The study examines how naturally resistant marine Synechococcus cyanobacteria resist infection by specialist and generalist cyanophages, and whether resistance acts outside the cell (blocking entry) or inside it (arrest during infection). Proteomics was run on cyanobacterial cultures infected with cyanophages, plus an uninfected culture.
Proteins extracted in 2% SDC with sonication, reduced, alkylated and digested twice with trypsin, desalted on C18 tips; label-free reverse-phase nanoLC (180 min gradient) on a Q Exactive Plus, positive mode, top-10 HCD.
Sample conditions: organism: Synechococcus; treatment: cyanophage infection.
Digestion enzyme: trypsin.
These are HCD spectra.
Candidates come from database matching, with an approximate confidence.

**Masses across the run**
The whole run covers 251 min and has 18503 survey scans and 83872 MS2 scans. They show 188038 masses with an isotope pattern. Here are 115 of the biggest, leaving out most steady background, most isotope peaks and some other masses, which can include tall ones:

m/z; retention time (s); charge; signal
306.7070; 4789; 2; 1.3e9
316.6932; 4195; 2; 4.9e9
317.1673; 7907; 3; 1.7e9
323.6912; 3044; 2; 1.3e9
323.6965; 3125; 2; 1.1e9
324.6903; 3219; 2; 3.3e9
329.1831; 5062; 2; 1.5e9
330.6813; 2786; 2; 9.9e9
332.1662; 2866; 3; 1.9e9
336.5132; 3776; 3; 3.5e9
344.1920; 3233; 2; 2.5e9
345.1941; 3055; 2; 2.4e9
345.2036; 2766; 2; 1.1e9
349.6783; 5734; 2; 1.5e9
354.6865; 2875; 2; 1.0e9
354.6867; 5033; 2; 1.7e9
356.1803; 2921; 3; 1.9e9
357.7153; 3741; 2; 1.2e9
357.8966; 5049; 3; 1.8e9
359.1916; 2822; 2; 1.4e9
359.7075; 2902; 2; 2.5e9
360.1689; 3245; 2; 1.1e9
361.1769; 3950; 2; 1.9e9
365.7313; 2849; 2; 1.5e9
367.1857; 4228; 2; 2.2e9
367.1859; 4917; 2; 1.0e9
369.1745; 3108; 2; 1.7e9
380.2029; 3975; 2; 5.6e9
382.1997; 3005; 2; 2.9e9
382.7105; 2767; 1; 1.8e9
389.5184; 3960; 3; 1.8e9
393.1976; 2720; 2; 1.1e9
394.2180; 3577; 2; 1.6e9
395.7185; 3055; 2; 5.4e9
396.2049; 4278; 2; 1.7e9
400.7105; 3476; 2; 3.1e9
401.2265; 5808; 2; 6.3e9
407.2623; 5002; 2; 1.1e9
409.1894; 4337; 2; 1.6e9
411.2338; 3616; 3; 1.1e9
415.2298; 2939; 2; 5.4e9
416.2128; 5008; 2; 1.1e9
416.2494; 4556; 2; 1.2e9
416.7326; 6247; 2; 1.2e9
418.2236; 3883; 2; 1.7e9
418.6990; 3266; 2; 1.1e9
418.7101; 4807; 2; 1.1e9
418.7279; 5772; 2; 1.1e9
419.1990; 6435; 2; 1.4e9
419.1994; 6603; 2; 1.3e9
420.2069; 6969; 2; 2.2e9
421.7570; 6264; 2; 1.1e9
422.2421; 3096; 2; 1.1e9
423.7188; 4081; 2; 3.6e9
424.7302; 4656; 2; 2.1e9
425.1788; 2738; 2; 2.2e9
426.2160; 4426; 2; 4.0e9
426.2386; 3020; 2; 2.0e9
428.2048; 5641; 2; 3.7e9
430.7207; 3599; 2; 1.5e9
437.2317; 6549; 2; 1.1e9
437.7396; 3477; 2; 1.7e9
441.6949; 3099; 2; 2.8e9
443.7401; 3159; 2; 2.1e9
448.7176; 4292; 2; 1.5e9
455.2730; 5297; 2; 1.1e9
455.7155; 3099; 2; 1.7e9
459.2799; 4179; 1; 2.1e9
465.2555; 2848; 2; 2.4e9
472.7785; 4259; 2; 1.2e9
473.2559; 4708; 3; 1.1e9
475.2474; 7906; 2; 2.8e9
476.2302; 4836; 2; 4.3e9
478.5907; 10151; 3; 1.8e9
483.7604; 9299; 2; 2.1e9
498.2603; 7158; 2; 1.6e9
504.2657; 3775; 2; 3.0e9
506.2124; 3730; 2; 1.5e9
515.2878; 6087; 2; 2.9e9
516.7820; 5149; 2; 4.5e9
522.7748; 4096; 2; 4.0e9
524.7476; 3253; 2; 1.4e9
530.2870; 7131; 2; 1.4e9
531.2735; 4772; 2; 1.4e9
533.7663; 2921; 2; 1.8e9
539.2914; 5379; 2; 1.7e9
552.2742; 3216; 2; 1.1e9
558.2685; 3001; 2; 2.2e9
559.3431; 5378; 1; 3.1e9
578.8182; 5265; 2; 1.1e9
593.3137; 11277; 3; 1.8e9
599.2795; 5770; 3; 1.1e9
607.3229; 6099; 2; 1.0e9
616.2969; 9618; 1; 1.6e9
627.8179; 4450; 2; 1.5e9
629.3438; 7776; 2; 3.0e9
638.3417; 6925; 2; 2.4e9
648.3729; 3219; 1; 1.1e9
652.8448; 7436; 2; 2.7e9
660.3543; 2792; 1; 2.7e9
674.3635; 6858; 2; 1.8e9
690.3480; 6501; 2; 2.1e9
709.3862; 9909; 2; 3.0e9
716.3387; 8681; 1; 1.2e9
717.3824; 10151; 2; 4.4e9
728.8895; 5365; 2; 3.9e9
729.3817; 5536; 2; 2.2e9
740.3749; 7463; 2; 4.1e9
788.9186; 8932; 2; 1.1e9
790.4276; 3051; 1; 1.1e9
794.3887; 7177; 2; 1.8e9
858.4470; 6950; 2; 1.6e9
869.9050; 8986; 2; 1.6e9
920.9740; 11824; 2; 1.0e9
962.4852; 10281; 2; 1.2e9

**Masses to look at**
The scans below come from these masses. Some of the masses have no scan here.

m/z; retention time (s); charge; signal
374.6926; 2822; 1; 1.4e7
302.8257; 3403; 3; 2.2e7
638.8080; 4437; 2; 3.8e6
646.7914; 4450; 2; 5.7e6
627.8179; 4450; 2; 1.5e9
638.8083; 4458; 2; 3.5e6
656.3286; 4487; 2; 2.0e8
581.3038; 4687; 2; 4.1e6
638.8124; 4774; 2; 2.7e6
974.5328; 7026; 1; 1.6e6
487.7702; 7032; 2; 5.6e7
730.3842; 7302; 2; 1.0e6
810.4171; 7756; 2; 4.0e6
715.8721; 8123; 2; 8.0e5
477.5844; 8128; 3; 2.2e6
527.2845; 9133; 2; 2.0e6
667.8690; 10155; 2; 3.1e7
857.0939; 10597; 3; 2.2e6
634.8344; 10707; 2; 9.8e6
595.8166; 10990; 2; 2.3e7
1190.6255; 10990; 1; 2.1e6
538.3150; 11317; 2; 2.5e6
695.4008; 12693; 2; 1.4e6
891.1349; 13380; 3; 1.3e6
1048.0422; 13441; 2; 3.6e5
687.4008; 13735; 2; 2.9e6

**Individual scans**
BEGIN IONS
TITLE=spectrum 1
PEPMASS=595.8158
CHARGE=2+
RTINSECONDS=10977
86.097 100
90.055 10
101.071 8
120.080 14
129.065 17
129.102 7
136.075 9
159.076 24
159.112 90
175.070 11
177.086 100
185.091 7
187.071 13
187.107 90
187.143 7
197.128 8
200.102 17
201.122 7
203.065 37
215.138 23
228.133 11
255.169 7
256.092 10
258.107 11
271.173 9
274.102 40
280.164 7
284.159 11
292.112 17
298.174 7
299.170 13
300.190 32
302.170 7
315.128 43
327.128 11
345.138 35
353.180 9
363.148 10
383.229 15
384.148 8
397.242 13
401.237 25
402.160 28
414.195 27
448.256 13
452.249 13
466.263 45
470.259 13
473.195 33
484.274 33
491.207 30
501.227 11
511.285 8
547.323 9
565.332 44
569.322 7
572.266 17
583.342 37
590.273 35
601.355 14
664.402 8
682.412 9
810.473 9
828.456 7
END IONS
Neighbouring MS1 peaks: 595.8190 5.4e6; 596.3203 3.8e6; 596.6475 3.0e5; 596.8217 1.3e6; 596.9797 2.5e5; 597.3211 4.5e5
Assignments: 90.055 y1, 177.086 y2, 292.112 y3, 363.148 y4, 491.207 y6, 590.273 y7, 187.107 b2, 300.190 b3, 401.237 b4, 601.355 b6, 159.076 y2-H2O, 274.102 y3-H2O, 345.138 y4-H2O, 473.195 y6-H2O, 572.266 y7-H2O, 383.229 b4-H2O, 484.274 b5-H2O, 583.342 b6-H2O, 682.412 b7-H2O, 810.473 b9-H2O, 159.112 a2, 101.071 GA-CO internal, 129.065 GA internal, 175.070 DS-CO internal, 187.071 AD internal, 187.143 IT-CO internal, 197.128 IT-H2O internal, 200.102 GAA internal, 201.122 TV internal, 203.065 DS internal, 215.138 IT internal, 228.133 VGA internal, 258.107 AAD internal, 284.159 TTV-H2O internal, 299.170 VGAA internal, 302.170 TTV internal, 315.128 GAAD internal, 86.097 imm. L/I
ID: SVITTVVGAADSA - 99%

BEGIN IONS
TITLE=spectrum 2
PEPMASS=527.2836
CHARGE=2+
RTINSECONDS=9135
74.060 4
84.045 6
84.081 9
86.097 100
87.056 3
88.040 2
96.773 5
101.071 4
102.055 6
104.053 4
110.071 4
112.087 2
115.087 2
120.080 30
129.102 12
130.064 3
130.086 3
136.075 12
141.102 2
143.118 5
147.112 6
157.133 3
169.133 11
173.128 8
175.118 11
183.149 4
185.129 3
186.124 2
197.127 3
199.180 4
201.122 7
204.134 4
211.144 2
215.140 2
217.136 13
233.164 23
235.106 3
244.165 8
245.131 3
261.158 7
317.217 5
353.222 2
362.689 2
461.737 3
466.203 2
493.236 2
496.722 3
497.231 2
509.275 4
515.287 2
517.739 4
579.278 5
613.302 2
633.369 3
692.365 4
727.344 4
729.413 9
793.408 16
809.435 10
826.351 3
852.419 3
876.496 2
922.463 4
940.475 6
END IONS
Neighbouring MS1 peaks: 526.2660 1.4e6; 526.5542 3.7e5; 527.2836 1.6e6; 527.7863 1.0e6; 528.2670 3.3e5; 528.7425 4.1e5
Assignments: 147.112 y1, 579.278 y5, 692.365 y6, 793.408 y7, 940.475 y8, 261.158 b2, 129.102 y1-H2O, 130.086 y1-NH3, 729.413 y7-CH4SO, 922.463 y8-H2O, 461.737 y8-H2O++, 233.164 a2, 197.127 TI-H2O internal, 215.140 TI internal, 74.060 imm. T, 84.081 imm. K-NH3, 86.097 imm. L/I, 88.040 imm. D, 104.053 imm. M, 120.080 imm. F
ID: IFTILM[+15.9949]GDK - 98%

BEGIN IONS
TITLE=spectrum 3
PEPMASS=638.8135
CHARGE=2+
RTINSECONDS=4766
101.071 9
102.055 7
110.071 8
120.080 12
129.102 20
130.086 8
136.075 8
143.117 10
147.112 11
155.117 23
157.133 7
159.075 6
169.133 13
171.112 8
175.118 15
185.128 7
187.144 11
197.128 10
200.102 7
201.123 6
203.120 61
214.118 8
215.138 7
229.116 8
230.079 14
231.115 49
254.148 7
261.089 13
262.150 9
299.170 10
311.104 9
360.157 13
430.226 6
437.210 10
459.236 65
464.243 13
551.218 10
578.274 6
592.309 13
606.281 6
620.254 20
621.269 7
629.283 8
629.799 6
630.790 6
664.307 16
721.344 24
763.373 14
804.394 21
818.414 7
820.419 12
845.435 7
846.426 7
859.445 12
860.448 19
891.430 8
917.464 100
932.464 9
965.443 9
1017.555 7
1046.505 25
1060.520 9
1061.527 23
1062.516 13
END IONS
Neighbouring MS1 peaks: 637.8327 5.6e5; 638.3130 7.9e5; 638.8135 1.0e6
Assignments: 175.118 y1, 262.150 y2, 464.243 y4, 721.344 y6, 820.419 y7, 917.464 y8, 459.236 y8++, 1046.505 y9, 231.115 b2, 360.157 b3, 203.120 a2, 169.133 PV-CO internal, 197.128 PV internal, 201.123 VE-CO internal, 229.116 VE internal, 261.089 ME internal, 101.071 imm. Q, 102.055 imm. E
ID: VMEPVEQTTSR - 99%

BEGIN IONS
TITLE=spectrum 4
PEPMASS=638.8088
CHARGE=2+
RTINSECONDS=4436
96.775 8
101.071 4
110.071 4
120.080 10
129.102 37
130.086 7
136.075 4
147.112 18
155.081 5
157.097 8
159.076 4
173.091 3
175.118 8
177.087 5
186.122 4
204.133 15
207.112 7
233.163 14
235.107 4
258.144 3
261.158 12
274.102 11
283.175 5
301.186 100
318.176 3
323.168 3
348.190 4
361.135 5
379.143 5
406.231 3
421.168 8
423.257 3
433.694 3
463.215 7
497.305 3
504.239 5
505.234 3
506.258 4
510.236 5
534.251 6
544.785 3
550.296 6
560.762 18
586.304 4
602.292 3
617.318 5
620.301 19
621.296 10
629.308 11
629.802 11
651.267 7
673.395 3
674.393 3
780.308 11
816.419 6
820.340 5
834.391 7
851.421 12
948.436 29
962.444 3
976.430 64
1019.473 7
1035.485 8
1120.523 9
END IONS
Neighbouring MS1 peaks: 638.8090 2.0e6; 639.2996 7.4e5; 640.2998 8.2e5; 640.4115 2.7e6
Assignments: 147.112 y1, 204.133 y2, 301.186 y3, 497.305 y5, 834.391 y8, 962.444 y9, 1019.473 y10, 510.236 y10++, 1120.523 y11, 560.762 y11++, 157.097 b2, 258.144 b3, 780.308 b8, 976.430 b10, 130.086 y1-NH3, 186.122 y2-H2O, 283.175 y3-H2O, 129.102 a2, 948.436 a10, 629.802 precursor-H2O++, 155.081 PG internal, 159.076 TG internal, 101.071 imm. Q
ID: GVTGQADEPVPGK with a sodium ion in place of a proton (+21.982 Da) (unlocalised) - 90%

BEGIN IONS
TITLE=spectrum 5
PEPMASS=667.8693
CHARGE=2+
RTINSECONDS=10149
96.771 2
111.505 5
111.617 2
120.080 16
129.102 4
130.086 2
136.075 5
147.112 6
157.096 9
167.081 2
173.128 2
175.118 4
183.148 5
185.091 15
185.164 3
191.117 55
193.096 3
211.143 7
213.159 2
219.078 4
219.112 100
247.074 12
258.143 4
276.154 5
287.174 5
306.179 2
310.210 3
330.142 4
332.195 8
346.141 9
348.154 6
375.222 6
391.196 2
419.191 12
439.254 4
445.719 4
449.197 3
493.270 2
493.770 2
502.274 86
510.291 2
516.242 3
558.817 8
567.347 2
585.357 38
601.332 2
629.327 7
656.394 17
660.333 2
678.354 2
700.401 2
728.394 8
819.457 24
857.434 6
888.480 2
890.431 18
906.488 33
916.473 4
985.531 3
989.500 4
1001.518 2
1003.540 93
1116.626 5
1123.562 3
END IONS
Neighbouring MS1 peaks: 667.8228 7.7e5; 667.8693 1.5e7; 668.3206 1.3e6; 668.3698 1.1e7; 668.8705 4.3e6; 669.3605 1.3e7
Assignments: 147.112 y1, 276.154 y2, 375.222 y3, 585.357 y5, 656.394 y6, 819.457 y7, 906.488 y8, 1003.540 y9, 502.274 y9++, 1116.626 y10, 558.817 y10++, 219.112 b2, 332.195 b3, 129.102 y1-H2O, 130.086 y1-NH3, 258.143 y2-H2O, 567.347 y5-H2O, 888.480 y8-H2O, 985.531 y9-H2O, 493.270 y9-H2O++, 191.117 a2, 157.096 PS-CO internal, 167.081 PS-H2O internal, 183.148 LP-CO internal, 185.091 PS internal, 185.164 IV-CO internal, 211.143 LP internal, 213.159 IV internal, 310.210 PIV internal, 330.142 PSY-H2O internal, 348.154 PSY internal, 419.191 PSYA internal, 439.254 PIVE internal, 516.242 PSYAP internal, 629.327 PSYAPI internal, 120.080 imm. F, 136.075 imm. Y
ID: AFLPSYAPIVEK - 99%

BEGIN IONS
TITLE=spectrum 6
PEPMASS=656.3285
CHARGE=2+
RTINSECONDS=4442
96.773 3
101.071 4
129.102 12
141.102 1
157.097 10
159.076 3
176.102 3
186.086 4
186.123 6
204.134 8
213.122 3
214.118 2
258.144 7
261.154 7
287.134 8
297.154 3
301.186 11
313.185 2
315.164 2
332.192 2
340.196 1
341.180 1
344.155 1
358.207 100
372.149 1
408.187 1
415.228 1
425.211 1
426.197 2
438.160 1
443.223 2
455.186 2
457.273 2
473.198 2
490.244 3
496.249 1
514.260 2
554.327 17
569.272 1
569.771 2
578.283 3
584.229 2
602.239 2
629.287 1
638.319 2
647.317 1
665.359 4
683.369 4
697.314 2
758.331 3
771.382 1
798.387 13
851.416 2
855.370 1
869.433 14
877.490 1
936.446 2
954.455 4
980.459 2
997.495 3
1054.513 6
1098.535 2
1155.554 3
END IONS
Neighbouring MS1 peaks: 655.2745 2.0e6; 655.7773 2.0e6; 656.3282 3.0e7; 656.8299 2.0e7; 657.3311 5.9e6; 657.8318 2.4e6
Assignments: none
ID: no confident match

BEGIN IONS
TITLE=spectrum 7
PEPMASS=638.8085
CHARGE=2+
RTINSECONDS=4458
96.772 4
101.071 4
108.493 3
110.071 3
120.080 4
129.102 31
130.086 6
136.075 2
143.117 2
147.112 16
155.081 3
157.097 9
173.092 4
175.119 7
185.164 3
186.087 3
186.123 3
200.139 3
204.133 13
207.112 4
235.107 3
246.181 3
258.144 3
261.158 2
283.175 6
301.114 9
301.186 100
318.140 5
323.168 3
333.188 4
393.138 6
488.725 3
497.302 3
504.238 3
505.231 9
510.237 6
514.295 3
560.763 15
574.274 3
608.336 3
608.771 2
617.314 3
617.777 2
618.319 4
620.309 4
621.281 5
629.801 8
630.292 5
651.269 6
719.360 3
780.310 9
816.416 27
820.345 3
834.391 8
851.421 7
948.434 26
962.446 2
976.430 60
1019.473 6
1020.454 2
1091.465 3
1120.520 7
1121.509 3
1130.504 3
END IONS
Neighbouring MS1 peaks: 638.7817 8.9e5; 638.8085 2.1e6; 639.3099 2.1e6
The same precursor as scan 4 and at about the same time. A modification may sit on another residue here, which would move the fragments between the two sites. Shared peaks include scan 4's y3, y5, y8, y9, y10, y10++, y11 and y11++.
Assignments: 147.112 y1, 204.133 y2, 301.186 y3, 497.302 y5, 834.391 y8, 962.446 y9, 1019.473 y10, 510.237 y10++, 1120.520 y11, 560.763 y11++, 157.097 b2, 258.144 b3, 651.269 b7, 780.310 b8, 976.430 b10, 1130.504 b12, 130.086 y1-NH3, 186.123 y2-H2O, 283.175 y3-H2O, 608.336 y6-H2O, 129.102 a2, 948.434 a10, 629.801 precursor-H2O++, 630.292 precursor-NH3++, 155.081 PG internal, 186.087 GQ internal, 101.071 imm. Q
ID: GVTGQADEPVPGK + a sodium ion in place of a proton (+21.982 Da) (site open) - 90%

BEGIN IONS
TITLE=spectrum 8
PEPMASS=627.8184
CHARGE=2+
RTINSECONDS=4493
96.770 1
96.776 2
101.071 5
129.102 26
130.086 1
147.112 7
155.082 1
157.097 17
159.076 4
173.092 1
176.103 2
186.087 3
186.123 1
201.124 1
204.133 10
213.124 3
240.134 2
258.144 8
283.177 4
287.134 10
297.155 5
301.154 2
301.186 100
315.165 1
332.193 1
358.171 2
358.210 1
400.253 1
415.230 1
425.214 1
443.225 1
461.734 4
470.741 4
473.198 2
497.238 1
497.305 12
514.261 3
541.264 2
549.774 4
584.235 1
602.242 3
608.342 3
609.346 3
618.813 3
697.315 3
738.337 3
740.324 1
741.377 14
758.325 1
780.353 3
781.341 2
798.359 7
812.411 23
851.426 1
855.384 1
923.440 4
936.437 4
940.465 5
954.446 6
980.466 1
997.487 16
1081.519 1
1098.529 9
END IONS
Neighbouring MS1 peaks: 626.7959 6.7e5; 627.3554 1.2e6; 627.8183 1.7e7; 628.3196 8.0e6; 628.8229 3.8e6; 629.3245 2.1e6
Compared with scan 7, this peptide measures about 21.98 Da lighter. The peaks in common include scan 7's b2, b3, y1, y2, y3 and y5. Shifted by that mass: that scan's b8 to 758.325, b10 to 954.446, y8 to 812.411, y9 to 940.465, y10 to 997.487.
Assignments: 147.112 y1, 204.133 y2, 301.186 y3, 400.253 y4, 497.305 y5, 741.377 y7, 812.411 y8, 940.465 y9, 470.741 y9++, 997.487 y10, 1098.529 y11, 549.774 y11++, 157.097 b2, 258.144 b3, 315.165 b4, 443.225 b5, 514.261 b6, 758.325 b8, 855.384 b9, 954.446 b10, 130.086 y1-NH3, 186.123 y2-H2O, 283.177 y3-H2O, 608.342 y6-H2O, 923.440 y9-NH3, 461.734 y9-H2O++, 980.466 y10-NH3, 1081.519 y11-NH3, 541.264 y11-NH3++, 240.134 b3-H2O, 297.155 b4-H2O, 425.214 b5-H2O, 497.238 b6-NH3, 740.324 b8-H2O, 936.437 b10-H2O, 129.102 a2, 415.230 a5, 618.813 precursor-H2O++, 155.082 PG internal, 159.076 TG internal, 186.087 GQ internal, 201.124 VT internal, 287.134 TGQ internal, 358.171 TGQA internal, 101.071 imm. Q
ID: GVTGQADEPVPGK - 99%

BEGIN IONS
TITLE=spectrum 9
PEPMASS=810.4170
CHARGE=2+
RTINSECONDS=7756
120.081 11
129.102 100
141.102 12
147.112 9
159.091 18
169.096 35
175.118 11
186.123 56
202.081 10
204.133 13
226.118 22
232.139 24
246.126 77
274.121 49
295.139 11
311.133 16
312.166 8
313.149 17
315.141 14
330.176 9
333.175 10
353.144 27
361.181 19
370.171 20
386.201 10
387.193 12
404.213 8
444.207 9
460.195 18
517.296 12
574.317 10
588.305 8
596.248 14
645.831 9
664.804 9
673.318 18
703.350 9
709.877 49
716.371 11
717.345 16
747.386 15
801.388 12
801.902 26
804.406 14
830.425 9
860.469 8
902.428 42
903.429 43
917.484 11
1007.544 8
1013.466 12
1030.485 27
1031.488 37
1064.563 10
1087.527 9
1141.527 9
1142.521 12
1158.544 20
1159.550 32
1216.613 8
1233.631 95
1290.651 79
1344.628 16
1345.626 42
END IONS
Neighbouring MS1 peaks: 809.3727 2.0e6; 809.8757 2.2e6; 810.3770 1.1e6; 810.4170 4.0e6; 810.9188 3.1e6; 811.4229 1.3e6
Assignments: 147.112 y1, 404.213 y3, 517.296 y4, 804.406 y6, 1064.563 y8, 1290.651 y10, 645.831 y10++, 709.877 y11++, 202.081 b2, 330.176 b3, 1216.613 b10, 129.102 y1-H2O, 386.201 y3-H2O, 312.166 b3-H2O, 313.149 b3-NH3, 801.902 precursor-NH3++, 588.305 PEFIT internal, 120.081 imm. F
ID: SNKPEFITE[+57.0215]IQEK - 45%; alternatively SNKPE[+57.0215]FITEIQEK - 20%

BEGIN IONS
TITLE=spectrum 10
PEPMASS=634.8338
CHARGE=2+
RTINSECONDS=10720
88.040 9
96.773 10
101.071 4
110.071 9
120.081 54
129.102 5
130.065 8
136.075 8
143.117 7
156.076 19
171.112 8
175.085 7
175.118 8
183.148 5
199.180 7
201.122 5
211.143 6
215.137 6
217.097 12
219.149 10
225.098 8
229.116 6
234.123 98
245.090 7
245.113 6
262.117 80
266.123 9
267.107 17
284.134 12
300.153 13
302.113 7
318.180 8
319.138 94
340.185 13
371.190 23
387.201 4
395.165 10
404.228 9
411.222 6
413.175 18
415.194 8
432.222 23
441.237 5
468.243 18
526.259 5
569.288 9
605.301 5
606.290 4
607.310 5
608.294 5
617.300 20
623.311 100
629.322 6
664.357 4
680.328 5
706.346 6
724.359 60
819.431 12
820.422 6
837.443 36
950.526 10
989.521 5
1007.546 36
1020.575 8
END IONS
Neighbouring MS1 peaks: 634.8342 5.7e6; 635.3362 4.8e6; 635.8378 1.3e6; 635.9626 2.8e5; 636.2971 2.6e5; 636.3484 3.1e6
Assignments: 156.076 y1, 284.134 y2, 413.175 y3, 526.259 y4, 623.311 y5, 724.359 y6, 837.443 y7, 950.526 y8, 1007.546 y9, 262.117 b2, 319.138 b3, 432.222 b4, 266.123 y2-H2O, 267.107 y2-NH3, 395.165 y3-H2O, 605.301 y5-H2O, 606.290 y5-NH3, 706.346 y6-H2O, 819.431 y7-H2O, 820.422 y7-NH3, 245.090 b2-NH3, 302.113 b3-NH3, 415.194 b4-NH3, 629.322 b6-NH3, 234.123 a2, 404.228 a4, 143.117 GL-CO internal, 171.112 GL internal, 183.148 PI-CO internal, 211.143 PI internal, 215.137 LT internal, 318.180 FGL internal, 340.185 PIE internal, 371.190 IEQ internal, 468.243 PIEQ internal, 101.071 imm. Q, 110.071 imm. H, 120.081 imm. F
ID: NFGLLTPIEQH - 99%

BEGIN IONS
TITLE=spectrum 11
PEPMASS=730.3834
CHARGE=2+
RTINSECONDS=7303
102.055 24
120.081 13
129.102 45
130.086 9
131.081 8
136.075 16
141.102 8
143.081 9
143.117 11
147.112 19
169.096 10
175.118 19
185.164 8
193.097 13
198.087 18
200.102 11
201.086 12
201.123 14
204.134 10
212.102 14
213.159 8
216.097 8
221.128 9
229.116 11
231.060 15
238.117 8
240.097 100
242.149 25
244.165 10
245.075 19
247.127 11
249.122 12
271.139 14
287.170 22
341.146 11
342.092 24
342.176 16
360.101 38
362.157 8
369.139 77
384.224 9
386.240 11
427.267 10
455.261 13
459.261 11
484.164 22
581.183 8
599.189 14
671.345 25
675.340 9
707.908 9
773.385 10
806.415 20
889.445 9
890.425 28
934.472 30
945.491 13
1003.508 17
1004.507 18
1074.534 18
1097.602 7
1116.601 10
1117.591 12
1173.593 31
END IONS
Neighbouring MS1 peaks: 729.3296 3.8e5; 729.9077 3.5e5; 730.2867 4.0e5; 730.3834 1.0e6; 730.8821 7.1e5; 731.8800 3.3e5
Assignments: 147.112 y1, 945.491 y9, 1074.534 y10, 1173.593 y11, 287.170 b2, 386.240 b3, 129.102 y1-H2O, 130.086 y1-NH3, 671.345 y12-NH3++, 102.055 imm. E
ID: TK[+57.0215]VEGIDDADVLK - 30%; alternatively [+57.0215]-TKVEGIDDADVLK - 5%

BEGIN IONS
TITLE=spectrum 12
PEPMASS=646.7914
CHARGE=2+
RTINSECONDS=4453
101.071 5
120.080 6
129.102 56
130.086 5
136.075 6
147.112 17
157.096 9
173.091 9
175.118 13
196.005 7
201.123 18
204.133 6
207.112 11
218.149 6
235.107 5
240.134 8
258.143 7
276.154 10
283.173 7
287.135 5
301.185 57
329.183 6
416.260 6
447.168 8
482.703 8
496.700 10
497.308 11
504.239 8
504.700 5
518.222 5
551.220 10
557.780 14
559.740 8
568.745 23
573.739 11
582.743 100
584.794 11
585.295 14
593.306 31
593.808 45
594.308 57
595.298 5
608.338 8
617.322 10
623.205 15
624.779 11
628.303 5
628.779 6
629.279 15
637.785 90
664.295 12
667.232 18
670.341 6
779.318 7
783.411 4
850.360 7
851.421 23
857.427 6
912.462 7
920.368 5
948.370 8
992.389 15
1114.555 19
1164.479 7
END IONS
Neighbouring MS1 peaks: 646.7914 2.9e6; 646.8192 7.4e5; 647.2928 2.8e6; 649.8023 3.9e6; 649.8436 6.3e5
Relative to scan 8, the neutral mass is about 37.95 Da heavier. Shared peaks include scan 8's b2, b3, y1, y2, y3 and y5. Moved by the same mass, divided by the ion's charge: scan 8's b10 to 992.389, y7 to 779.318, y8 to 850.360, y11++ to 568.745.
Assignments: 147.112 y1, 204.133 y2, 301.185 y3, 497.308 y5, 664.295 y6, 779.318 y7, 850.360 y8, 518.222 y10++, 568.745 y11++, 157.096 b2, 258.143 b3, 629.279 b7, 992.389 b10, 130.086 y1-NH3, 283.173 y3-H2O, 559.740 y11-H2O++, 240.134 b3-H2O, 129.102 a2, 637.785 precursor-H2O++, 287.135 TGQ internal, 101.071 imm. Q
ID: GVTGQADEPVPGK plus a calcium ion in place of two protons (+37.947 Da), site not determined - 90%

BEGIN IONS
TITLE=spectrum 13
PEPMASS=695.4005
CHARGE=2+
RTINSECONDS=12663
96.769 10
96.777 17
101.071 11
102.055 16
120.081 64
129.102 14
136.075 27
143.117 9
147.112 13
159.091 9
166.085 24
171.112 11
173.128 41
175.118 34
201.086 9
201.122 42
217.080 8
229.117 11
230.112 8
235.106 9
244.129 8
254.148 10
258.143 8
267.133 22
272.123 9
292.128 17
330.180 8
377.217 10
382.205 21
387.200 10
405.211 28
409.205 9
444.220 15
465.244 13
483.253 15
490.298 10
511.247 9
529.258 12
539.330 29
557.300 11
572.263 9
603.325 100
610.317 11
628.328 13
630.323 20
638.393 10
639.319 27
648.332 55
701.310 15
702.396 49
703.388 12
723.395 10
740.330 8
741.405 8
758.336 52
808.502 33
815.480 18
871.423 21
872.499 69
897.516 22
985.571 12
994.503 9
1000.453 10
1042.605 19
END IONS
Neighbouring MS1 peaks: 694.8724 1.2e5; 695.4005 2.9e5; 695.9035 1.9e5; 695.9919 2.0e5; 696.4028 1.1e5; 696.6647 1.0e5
Assignments: 175.118 y1, 603.325 y5, 702.396 y6, 815.480 y7, 872.499 y8, 1042.605 y10, 201.122 b2, 405.211 b4, 539.330 y5-CH4SO, 638.393 y6-CH4SO, 808.502 y8-CH4SO, 330.180 b3-H2O, 387.200 b4-H2O, 557.300 b6-H2O, 173.128 a2, 377.217 a4, 292.128 SFG internal, 120.081 imm. F
ID: ISFGLGLVPAM[+15.9949]LR - 99%

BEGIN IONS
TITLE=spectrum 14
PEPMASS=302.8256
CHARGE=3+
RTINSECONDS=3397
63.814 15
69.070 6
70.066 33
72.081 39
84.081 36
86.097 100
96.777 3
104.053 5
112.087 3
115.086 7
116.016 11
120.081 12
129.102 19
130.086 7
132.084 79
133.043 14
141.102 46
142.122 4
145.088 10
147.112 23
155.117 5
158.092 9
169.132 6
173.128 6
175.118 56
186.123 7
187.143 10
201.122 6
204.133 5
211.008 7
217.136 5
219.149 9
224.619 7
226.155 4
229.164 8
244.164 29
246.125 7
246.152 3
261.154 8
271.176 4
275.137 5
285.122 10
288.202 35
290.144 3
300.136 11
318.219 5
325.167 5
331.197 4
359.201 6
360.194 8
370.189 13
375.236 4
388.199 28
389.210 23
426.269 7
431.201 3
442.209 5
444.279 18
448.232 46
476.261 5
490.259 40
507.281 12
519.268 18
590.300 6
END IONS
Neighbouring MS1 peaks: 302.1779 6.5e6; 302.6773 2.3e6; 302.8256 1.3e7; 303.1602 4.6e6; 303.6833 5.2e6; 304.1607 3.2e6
Assignments: 175.118 y1, 288.202 y2, 448.232 y3, 224.619 y3++, 519.268 y4, 590.300 y5, 186.123 b1, 388.199 b3, 158.092 y1-NH3, 271.176 y2-NH3, 431.201 y3-NH3, 300.136 b2-NH3, 370.189 b3-H2O, 442.209 b4-NH3, 84.081 imm. K-NH3, 86.097 imm. L/I, 104.053 imm. M, 112.087 imm. R-NH3, 133.043 imm. C(cam)
ID: [+57.0215]-KMAAC[+57.0215]LR - 45%; alternatively KM[+57.0215]AAC[+57.0215]LR - 25%; alternatively K[+57.0215]MAAC[+57.0215]LR - 20%

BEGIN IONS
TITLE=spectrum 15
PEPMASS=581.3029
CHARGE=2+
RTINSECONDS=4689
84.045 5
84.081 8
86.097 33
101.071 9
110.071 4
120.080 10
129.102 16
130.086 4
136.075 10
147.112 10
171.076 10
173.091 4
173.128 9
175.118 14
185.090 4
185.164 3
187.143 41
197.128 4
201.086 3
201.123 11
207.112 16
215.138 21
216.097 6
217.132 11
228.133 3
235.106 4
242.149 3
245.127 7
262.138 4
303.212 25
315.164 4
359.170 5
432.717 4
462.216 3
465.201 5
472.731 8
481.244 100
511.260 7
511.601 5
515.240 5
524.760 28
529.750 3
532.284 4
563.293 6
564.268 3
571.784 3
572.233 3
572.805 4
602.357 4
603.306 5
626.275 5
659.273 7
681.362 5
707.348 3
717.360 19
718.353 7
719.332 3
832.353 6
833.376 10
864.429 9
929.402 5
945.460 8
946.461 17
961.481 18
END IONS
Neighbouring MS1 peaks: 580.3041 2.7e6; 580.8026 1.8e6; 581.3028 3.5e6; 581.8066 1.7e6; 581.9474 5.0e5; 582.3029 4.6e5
Assignments: 175.118 y1, 303.212 y2, 532.284 y4, 717.360 y6, 864.429 y7, 432.717 y7++, 961.481 y8, 481.244 y8++, 524.760 y9++, 201.123 b2, 472.731 y8-NH3++, 173.128 a2, 185.090 SP internal, 217.132 PF-CO internal, 245.127 PF internal, 359.170 PFN internal, 659.273 PFNAND internal, 84.081 imm. K-NH3, 86.097 imm. L/I, 120.080 imm. F
ID: ISPFNANDKR - 99%

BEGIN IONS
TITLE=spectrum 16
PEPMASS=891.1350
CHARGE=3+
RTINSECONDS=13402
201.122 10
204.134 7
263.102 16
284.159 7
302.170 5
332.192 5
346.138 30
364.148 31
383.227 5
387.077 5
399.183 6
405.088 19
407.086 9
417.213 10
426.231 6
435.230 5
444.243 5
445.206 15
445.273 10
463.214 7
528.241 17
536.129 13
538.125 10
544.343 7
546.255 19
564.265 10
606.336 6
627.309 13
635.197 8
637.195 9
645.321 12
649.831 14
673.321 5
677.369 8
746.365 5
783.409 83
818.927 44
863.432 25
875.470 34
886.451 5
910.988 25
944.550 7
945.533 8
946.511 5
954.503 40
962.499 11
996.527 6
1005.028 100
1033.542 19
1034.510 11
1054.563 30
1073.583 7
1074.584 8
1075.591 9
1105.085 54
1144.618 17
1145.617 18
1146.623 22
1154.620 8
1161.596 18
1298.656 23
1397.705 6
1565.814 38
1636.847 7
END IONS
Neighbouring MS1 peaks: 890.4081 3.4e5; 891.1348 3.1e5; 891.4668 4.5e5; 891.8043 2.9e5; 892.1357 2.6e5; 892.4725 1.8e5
Assignments: 606.336 y5, 677.369 y6, 863.432 y8, 962.499 y9, 1033.542 y10, 1161.596 y11, 1298.656 y12, 649.831 y12++, 1565.814 y15, 783.409 y15++, 1636.847 y16, 818.927 y16++, 875.470 y17++, 910.988 y18++, 954.503 y19++, 1005.028 y20++, 1054.563 y21++, 1105.085 y22++, 1154.620 y23++, 263.102 b2, 364.148 b3, 463.214 b4, 564.265 b5, 1145.617 y23-H2O++, 346.138 b3-H2O, 445.206 b4-H2O, 546.255 b5-H2O, 645.321 b6-H2O, 746.365 b7-H2O, 201.122 TV internal, 284.159 TVT-H2O internal, 302.170 TVT internal
ID: FDTVTVTSALAPAVHQAVGEAGFNLR - 99%

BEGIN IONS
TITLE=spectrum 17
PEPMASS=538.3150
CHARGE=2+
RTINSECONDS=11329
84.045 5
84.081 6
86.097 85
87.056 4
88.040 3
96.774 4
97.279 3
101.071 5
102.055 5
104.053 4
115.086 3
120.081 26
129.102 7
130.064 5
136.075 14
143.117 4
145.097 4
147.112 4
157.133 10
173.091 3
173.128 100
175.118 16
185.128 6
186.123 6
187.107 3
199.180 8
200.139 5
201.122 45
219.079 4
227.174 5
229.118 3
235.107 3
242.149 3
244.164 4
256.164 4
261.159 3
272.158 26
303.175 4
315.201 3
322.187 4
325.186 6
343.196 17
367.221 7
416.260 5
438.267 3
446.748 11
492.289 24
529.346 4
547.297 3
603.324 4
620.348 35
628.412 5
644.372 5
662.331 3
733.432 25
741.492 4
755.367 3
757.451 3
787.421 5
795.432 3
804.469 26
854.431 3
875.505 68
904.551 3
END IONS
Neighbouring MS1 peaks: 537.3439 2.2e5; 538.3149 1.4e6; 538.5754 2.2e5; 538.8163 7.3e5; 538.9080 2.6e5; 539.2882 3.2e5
Assignments: 175.118 y1, 322.187 y2, 492.289 y4, 620.348 y5, 733.432 y6, 367.221 y6++, 804.469 y7, 875.505 y8, 201.122 b2, 272.158 b3, 343.196 b4, 603.324 y5-NH3, 325.186 b4-H2O, 173.128 a2, 244.164 a3, 315.201 a4, 157.133 IA-CO internal, 185.128 IA internal, 242.149 IQ internal, 256.164 IAA internal, 261.159 LF internal, 84.045 imm. Q-NH3, 86.097 imm. L/I, 101.071 imm. Q, 120.081 imm. F
ID: SIAAIQGLFR - 99%

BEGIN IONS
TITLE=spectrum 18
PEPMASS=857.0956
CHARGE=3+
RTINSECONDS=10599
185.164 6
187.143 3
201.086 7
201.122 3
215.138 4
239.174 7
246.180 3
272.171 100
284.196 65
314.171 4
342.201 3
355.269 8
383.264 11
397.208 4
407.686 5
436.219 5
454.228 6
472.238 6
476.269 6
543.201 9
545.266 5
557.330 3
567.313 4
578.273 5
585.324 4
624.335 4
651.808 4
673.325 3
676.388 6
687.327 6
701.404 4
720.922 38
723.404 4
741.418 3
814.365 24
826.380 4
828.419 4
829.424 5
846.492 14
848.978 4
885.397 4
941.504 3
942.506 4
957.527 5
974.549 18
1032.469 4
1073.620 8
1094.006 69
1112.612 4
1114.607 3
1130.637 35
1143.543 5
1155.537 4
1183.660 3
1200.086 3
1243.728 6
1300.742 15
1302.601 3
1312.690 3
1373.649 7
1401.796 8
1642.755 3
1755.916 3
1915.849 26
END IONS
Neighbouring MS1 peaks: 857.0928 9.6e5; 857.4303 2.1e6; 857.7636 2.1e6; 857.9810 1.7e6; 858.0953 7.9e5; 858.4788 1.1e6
Assignments: 272.171 y2, 545.266 y5, 814.365 y8, 407.686 y8++, 885.397 y9, 1032.469 y10, 1094.006 y20++, 1143.543 y21++, 1200.086 y22++, 284.196 b3, 383.264 b4, 1755.916 b16, 355.269 a4, 201.122 LS internal, 543.201 PGDSAD internal
ID: AVLVPC[+57.0215]LSRPDVTEFAPGDSADPR - 90%

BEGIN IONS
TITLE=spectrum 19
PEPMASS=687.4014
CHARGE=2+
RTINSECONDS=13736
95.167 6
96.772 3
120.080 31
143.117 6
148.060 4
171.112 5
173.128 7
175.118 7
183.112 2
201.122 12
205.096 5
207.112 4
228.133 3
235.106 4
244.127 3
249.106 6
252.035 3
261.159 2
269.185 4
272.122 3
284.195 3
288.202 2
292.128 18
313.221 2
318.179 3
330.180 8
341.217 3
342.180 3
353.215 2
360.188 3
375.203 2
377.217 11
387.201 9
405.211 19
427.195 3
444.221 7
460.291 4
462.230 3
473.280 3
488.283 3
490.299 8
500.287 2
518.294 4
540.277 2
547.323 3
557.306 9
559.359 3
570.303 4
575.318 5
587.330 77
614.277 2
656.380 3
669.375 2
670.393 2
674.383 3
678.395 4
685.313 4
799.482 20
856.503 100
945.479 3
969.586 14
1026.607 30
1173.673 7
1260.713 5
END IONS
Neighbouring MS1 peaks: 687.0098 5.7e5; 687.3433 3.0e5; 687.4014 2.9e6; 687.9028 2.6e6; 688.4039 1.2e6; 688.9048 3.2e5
Against scan 13, this peptide measures about 16.00 Da lighter. The peaks in common include scan 13's b2, b4 and y1. Moved by the same mass: that scan's y5 to 587.330, y7 to 799.482, y8 to 856.503, y10 to 1026.607.
Assignments: 175.118 y1, 288.202 y2, 587.330 y5, 799.482 y7, 856.503 y8, 969.586 y9, 1026.607 y10, 1173.673 y11, 1260.713 y12, 201.122 b2, 405.211 b4, 518.294 b5, 575.318 b6, 570.303 y5-NH3, 669.375 y6-NH3, 183.112 b2-H2O, 330.180 b3-H2O, 387.201 b4-H2O, 500.287 b5-H2O, 557.306 b6-H2O, 670.393 b7-H2O, 173.128 a2, 377.217 a4, 490.299 a5, 547.323 a6, 678.395 precursor-H2O++, 143.117 GL-CO internal, 171.112 GL internal, 205.096 FG internal, 207.112 SF-CO internal, 228.133 GLG internal, 235.106 SF internal, 284.195 LGL internal, 292.128 SFG internal, 318.179 FGL internal, 341.217 GLGL internal, 375.203 FGLG internal, 120.080 imm. F
ID: ISFGLGLVPAMLR - 99%

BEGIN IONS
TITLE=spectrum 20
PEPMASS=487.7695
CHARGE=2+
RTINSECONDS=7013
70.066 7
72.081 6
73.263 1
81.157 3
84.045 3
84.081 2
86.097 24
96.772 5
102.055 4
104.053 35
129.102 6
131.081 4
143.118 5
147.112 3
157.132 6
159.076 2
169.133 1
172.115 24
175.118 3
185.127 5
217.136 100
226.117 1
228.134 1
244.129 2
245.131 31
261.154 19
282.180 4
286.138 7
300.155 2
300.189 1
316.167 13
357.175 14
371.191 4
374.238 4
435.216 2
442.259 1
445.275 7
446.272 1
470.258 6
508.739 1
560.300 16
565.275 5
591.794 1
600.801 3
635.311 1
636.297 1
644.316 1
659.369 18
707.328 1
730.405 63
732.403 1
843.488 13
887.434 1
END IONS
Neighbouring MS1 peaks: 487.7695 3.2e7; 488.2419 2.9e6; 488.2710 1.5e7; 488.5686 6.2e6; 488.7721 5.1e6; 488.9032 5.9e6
Assignments: 147.112 y1, 261.154 y2, 374.238 y3, 445.275 y4, 560.300 y5, 659.369 y6, 730.405 y7, 843.488 y8, 245.131 b2, 316.167 b3, 129.102 y1-H2O, 244.129 y2-NH3, 217.136 a2, 157.132 LA-CO internal, 185.127 LA internal, 228.134 IN internal, 286.138 AVD internal, 300.155 DAI internal, 357.175 AVDA internal, 72.081 imm. V, 84.081 imm. K-NH3, 86.097 imm. L/I, 104.053 imm. M
ID: MLAVDAINK - 99%

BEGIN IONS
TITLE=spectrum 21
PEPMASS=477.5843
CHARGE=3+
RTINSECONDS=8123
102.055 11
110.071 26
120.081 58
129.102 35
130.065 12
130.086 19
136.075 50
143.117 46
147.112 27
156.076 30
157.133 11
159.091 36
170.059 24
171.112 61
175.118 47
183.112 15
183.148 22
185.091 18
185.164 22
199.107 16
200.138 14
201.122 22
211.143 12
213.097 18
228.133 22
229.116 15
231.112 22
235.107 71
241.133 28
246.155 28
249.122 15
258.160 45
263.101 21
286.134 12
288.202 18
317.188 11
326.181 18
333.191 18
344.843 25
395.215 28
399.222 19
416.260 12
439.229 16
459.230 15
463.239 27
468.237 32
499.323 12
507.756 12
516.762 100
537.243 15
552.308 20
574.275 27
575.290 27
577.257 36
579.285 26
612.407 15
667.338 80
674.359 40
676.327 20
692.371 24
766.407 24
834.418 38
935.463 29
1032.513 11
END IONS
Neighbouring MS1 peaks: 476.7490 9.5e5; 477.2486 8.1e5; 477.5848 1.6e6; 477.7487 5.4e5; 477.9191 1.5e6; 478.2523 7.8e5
Assignments: 156.076 y1, 213.097 y2, 326.181 y3, 463.239 y4, 834.418 y8, 935.463 y9, 468.237 y9++, 1032.513 y10, 516.762 y10++, 574.275 y11++, 171.112 b2, 399.222 b4, 459.230 y9-H2O++, 507.756 y10-H2O++, 143.117 a2, 110.071 imm. H
ID: LGIDPTGSNIHLGH - 99%

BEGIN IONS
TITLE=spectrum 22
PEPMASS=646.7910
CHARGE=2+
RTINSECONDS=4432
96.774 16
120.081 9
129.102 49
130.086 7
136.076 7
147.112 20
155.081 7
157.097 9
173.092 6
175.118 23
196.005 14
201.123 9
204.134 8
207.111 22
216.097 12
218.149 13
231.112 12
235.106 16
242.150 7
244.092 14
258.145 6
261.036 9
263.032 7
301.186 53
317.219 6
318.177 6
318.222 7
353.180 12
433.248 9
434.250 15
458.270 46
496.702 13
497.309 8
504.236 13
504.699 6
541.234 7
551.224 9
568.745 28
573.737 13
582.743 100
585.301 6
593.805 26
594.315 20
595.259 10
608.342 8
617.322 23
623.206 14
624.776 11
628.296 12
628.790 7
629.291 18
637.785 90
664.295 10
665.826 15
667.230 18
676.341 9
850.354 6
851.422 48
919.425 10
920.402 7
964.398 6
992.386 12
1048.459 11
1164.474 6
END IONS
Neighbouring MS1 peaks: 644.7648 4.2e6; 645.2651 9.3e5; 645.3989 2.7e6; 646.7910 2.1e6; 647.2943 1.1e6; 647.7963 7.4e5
Same precursor as scan 12 and at about the same time. The peaks in common include scan 12's b10, y1, y2, y3, y5, y6, y8 and y11++.
Assignments: 147.112 y1, 204.134 y2, 301.186 y3, 497.309 y5, 664.295 y6, 850.354 y8, 568.745 y11++, 157.097 b2, 258.145 b3, 629.291 b7, 992.386 b10, 130.086 y1-NH3, 129.102 a2, 964.398 a10, 637.785 precursor-H2O++
ID: GVTGQADEPVPGK with a calcium ion in place of two protons (+37.947 Da); the site is not settled - 90%

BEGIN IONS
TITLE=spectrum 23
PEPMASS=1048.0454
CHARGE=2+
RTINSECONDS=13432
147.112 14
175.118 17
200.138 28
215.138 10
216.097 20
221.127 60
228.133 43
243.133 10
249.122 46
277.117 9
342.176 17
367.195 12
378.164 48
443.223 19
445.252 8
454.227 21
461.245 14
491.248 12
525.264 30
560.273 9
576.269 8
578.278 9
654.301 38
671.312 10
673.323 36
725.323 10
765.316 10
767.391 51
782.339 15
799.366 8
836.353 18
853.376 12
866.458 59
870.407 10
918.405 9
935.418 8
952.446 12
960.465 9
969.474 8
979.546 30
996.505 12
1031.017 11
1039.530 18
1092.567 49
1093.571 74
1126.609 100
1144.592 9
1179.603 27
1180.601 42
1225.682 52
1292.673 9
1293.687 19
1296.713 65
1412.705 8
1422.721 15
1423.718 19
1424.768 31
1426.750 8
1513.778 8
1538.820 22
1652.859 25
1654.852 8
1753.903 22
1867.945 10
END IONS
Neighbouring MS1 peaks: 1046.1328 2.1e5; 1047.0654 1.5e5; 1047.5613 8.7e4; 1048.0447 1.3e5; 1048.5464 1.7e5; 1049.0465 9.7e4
Assignments: 147.112 y1, 367.195 y3, 454.227 y4, 525.264 y5, 654.301 y6, 767.391 y7, 866.458 y8, 979.546 y9, 1126.609 y10, 1225.682 y11, 1296.713 y12, 1424.768 y13, 1538.820 y14, 1652.859 y15, 1753.903 y16, 1867.945 y17, 228.133 b2, 342.176 b3, 443.223 b4, 671.312 b6, 799.366 b7, 870.407 b8, 969.474 b9, 782.339 b7-NH3, 853.376 b8-NH3, 952.446 b9-NH3, 200.138 a2, 1039.530 precursor-NH3++, 215.138 LE-CO internal, 216.097 NT internal, 243.133 LE internal
ID: NLNTNNQAVFIVLEASGYK - 99%

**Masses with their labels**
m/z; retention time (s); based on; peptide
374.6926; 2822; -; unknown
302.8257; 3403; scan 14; [+57.0215]-KMAAC[+57.0215]LR (site uncertain)
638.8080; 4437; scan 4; GVTGQADEPVPGK with a sodium ion in place of a proton (+21.982 Da) (unlocalised)
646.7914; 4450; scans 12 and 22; GVTGQADEPVPGK and a calcium ion in place of two protons (+37.947 Da), position not fixed by the fragments
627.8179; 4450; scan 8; GVTGQADEPVPGK
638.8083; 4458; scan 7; GVTGQADEPVPGK + a sodium ion in place of a proton (+21.982 Da) (site open)
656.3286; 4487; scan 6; unknown
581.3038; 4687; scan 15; ISPFNANDKR
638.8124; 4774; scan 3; VMEPVEQTTSR
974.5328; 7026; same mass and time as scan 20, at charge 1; MLAVDAINK
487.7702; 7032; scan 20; MLAVDAINK
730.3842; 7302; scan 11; TK[+57.0215]VEGIDDADVLK (only a guess)
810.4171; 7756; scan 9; SNKPEFITE[+57.0215]IQEK (only a guess)
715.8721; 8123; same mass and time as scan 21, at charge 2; LGIDPTGSNIHLGH
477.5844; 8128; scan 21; LGIDPTGSNIHLGH
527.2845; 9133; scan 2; IFTILM[+15.9949]GDK
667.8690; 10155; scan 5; AFLPSYAPIVEK
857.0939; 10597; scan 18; AVLVPC[+57.0215]LSRPDVTEFAPGDSADPR
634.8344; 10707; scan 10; NFGLLTPIEQH
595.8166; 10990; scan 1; SVITTVVGAADSA
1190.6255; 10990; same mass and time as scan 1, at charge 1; SVITTVVGAADSA
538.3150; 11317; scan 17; SIAAIQGLFR
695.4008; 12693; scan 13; ISFGLGLVPAM[+15.9949]LR
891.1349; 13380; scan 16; FDTVTVTSALAPAVHQAVGEAGFNLR
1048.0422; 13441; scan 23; NLNTNNQAVFIVLEASGYK
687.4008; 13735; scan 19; ISFGLGLVPAMLR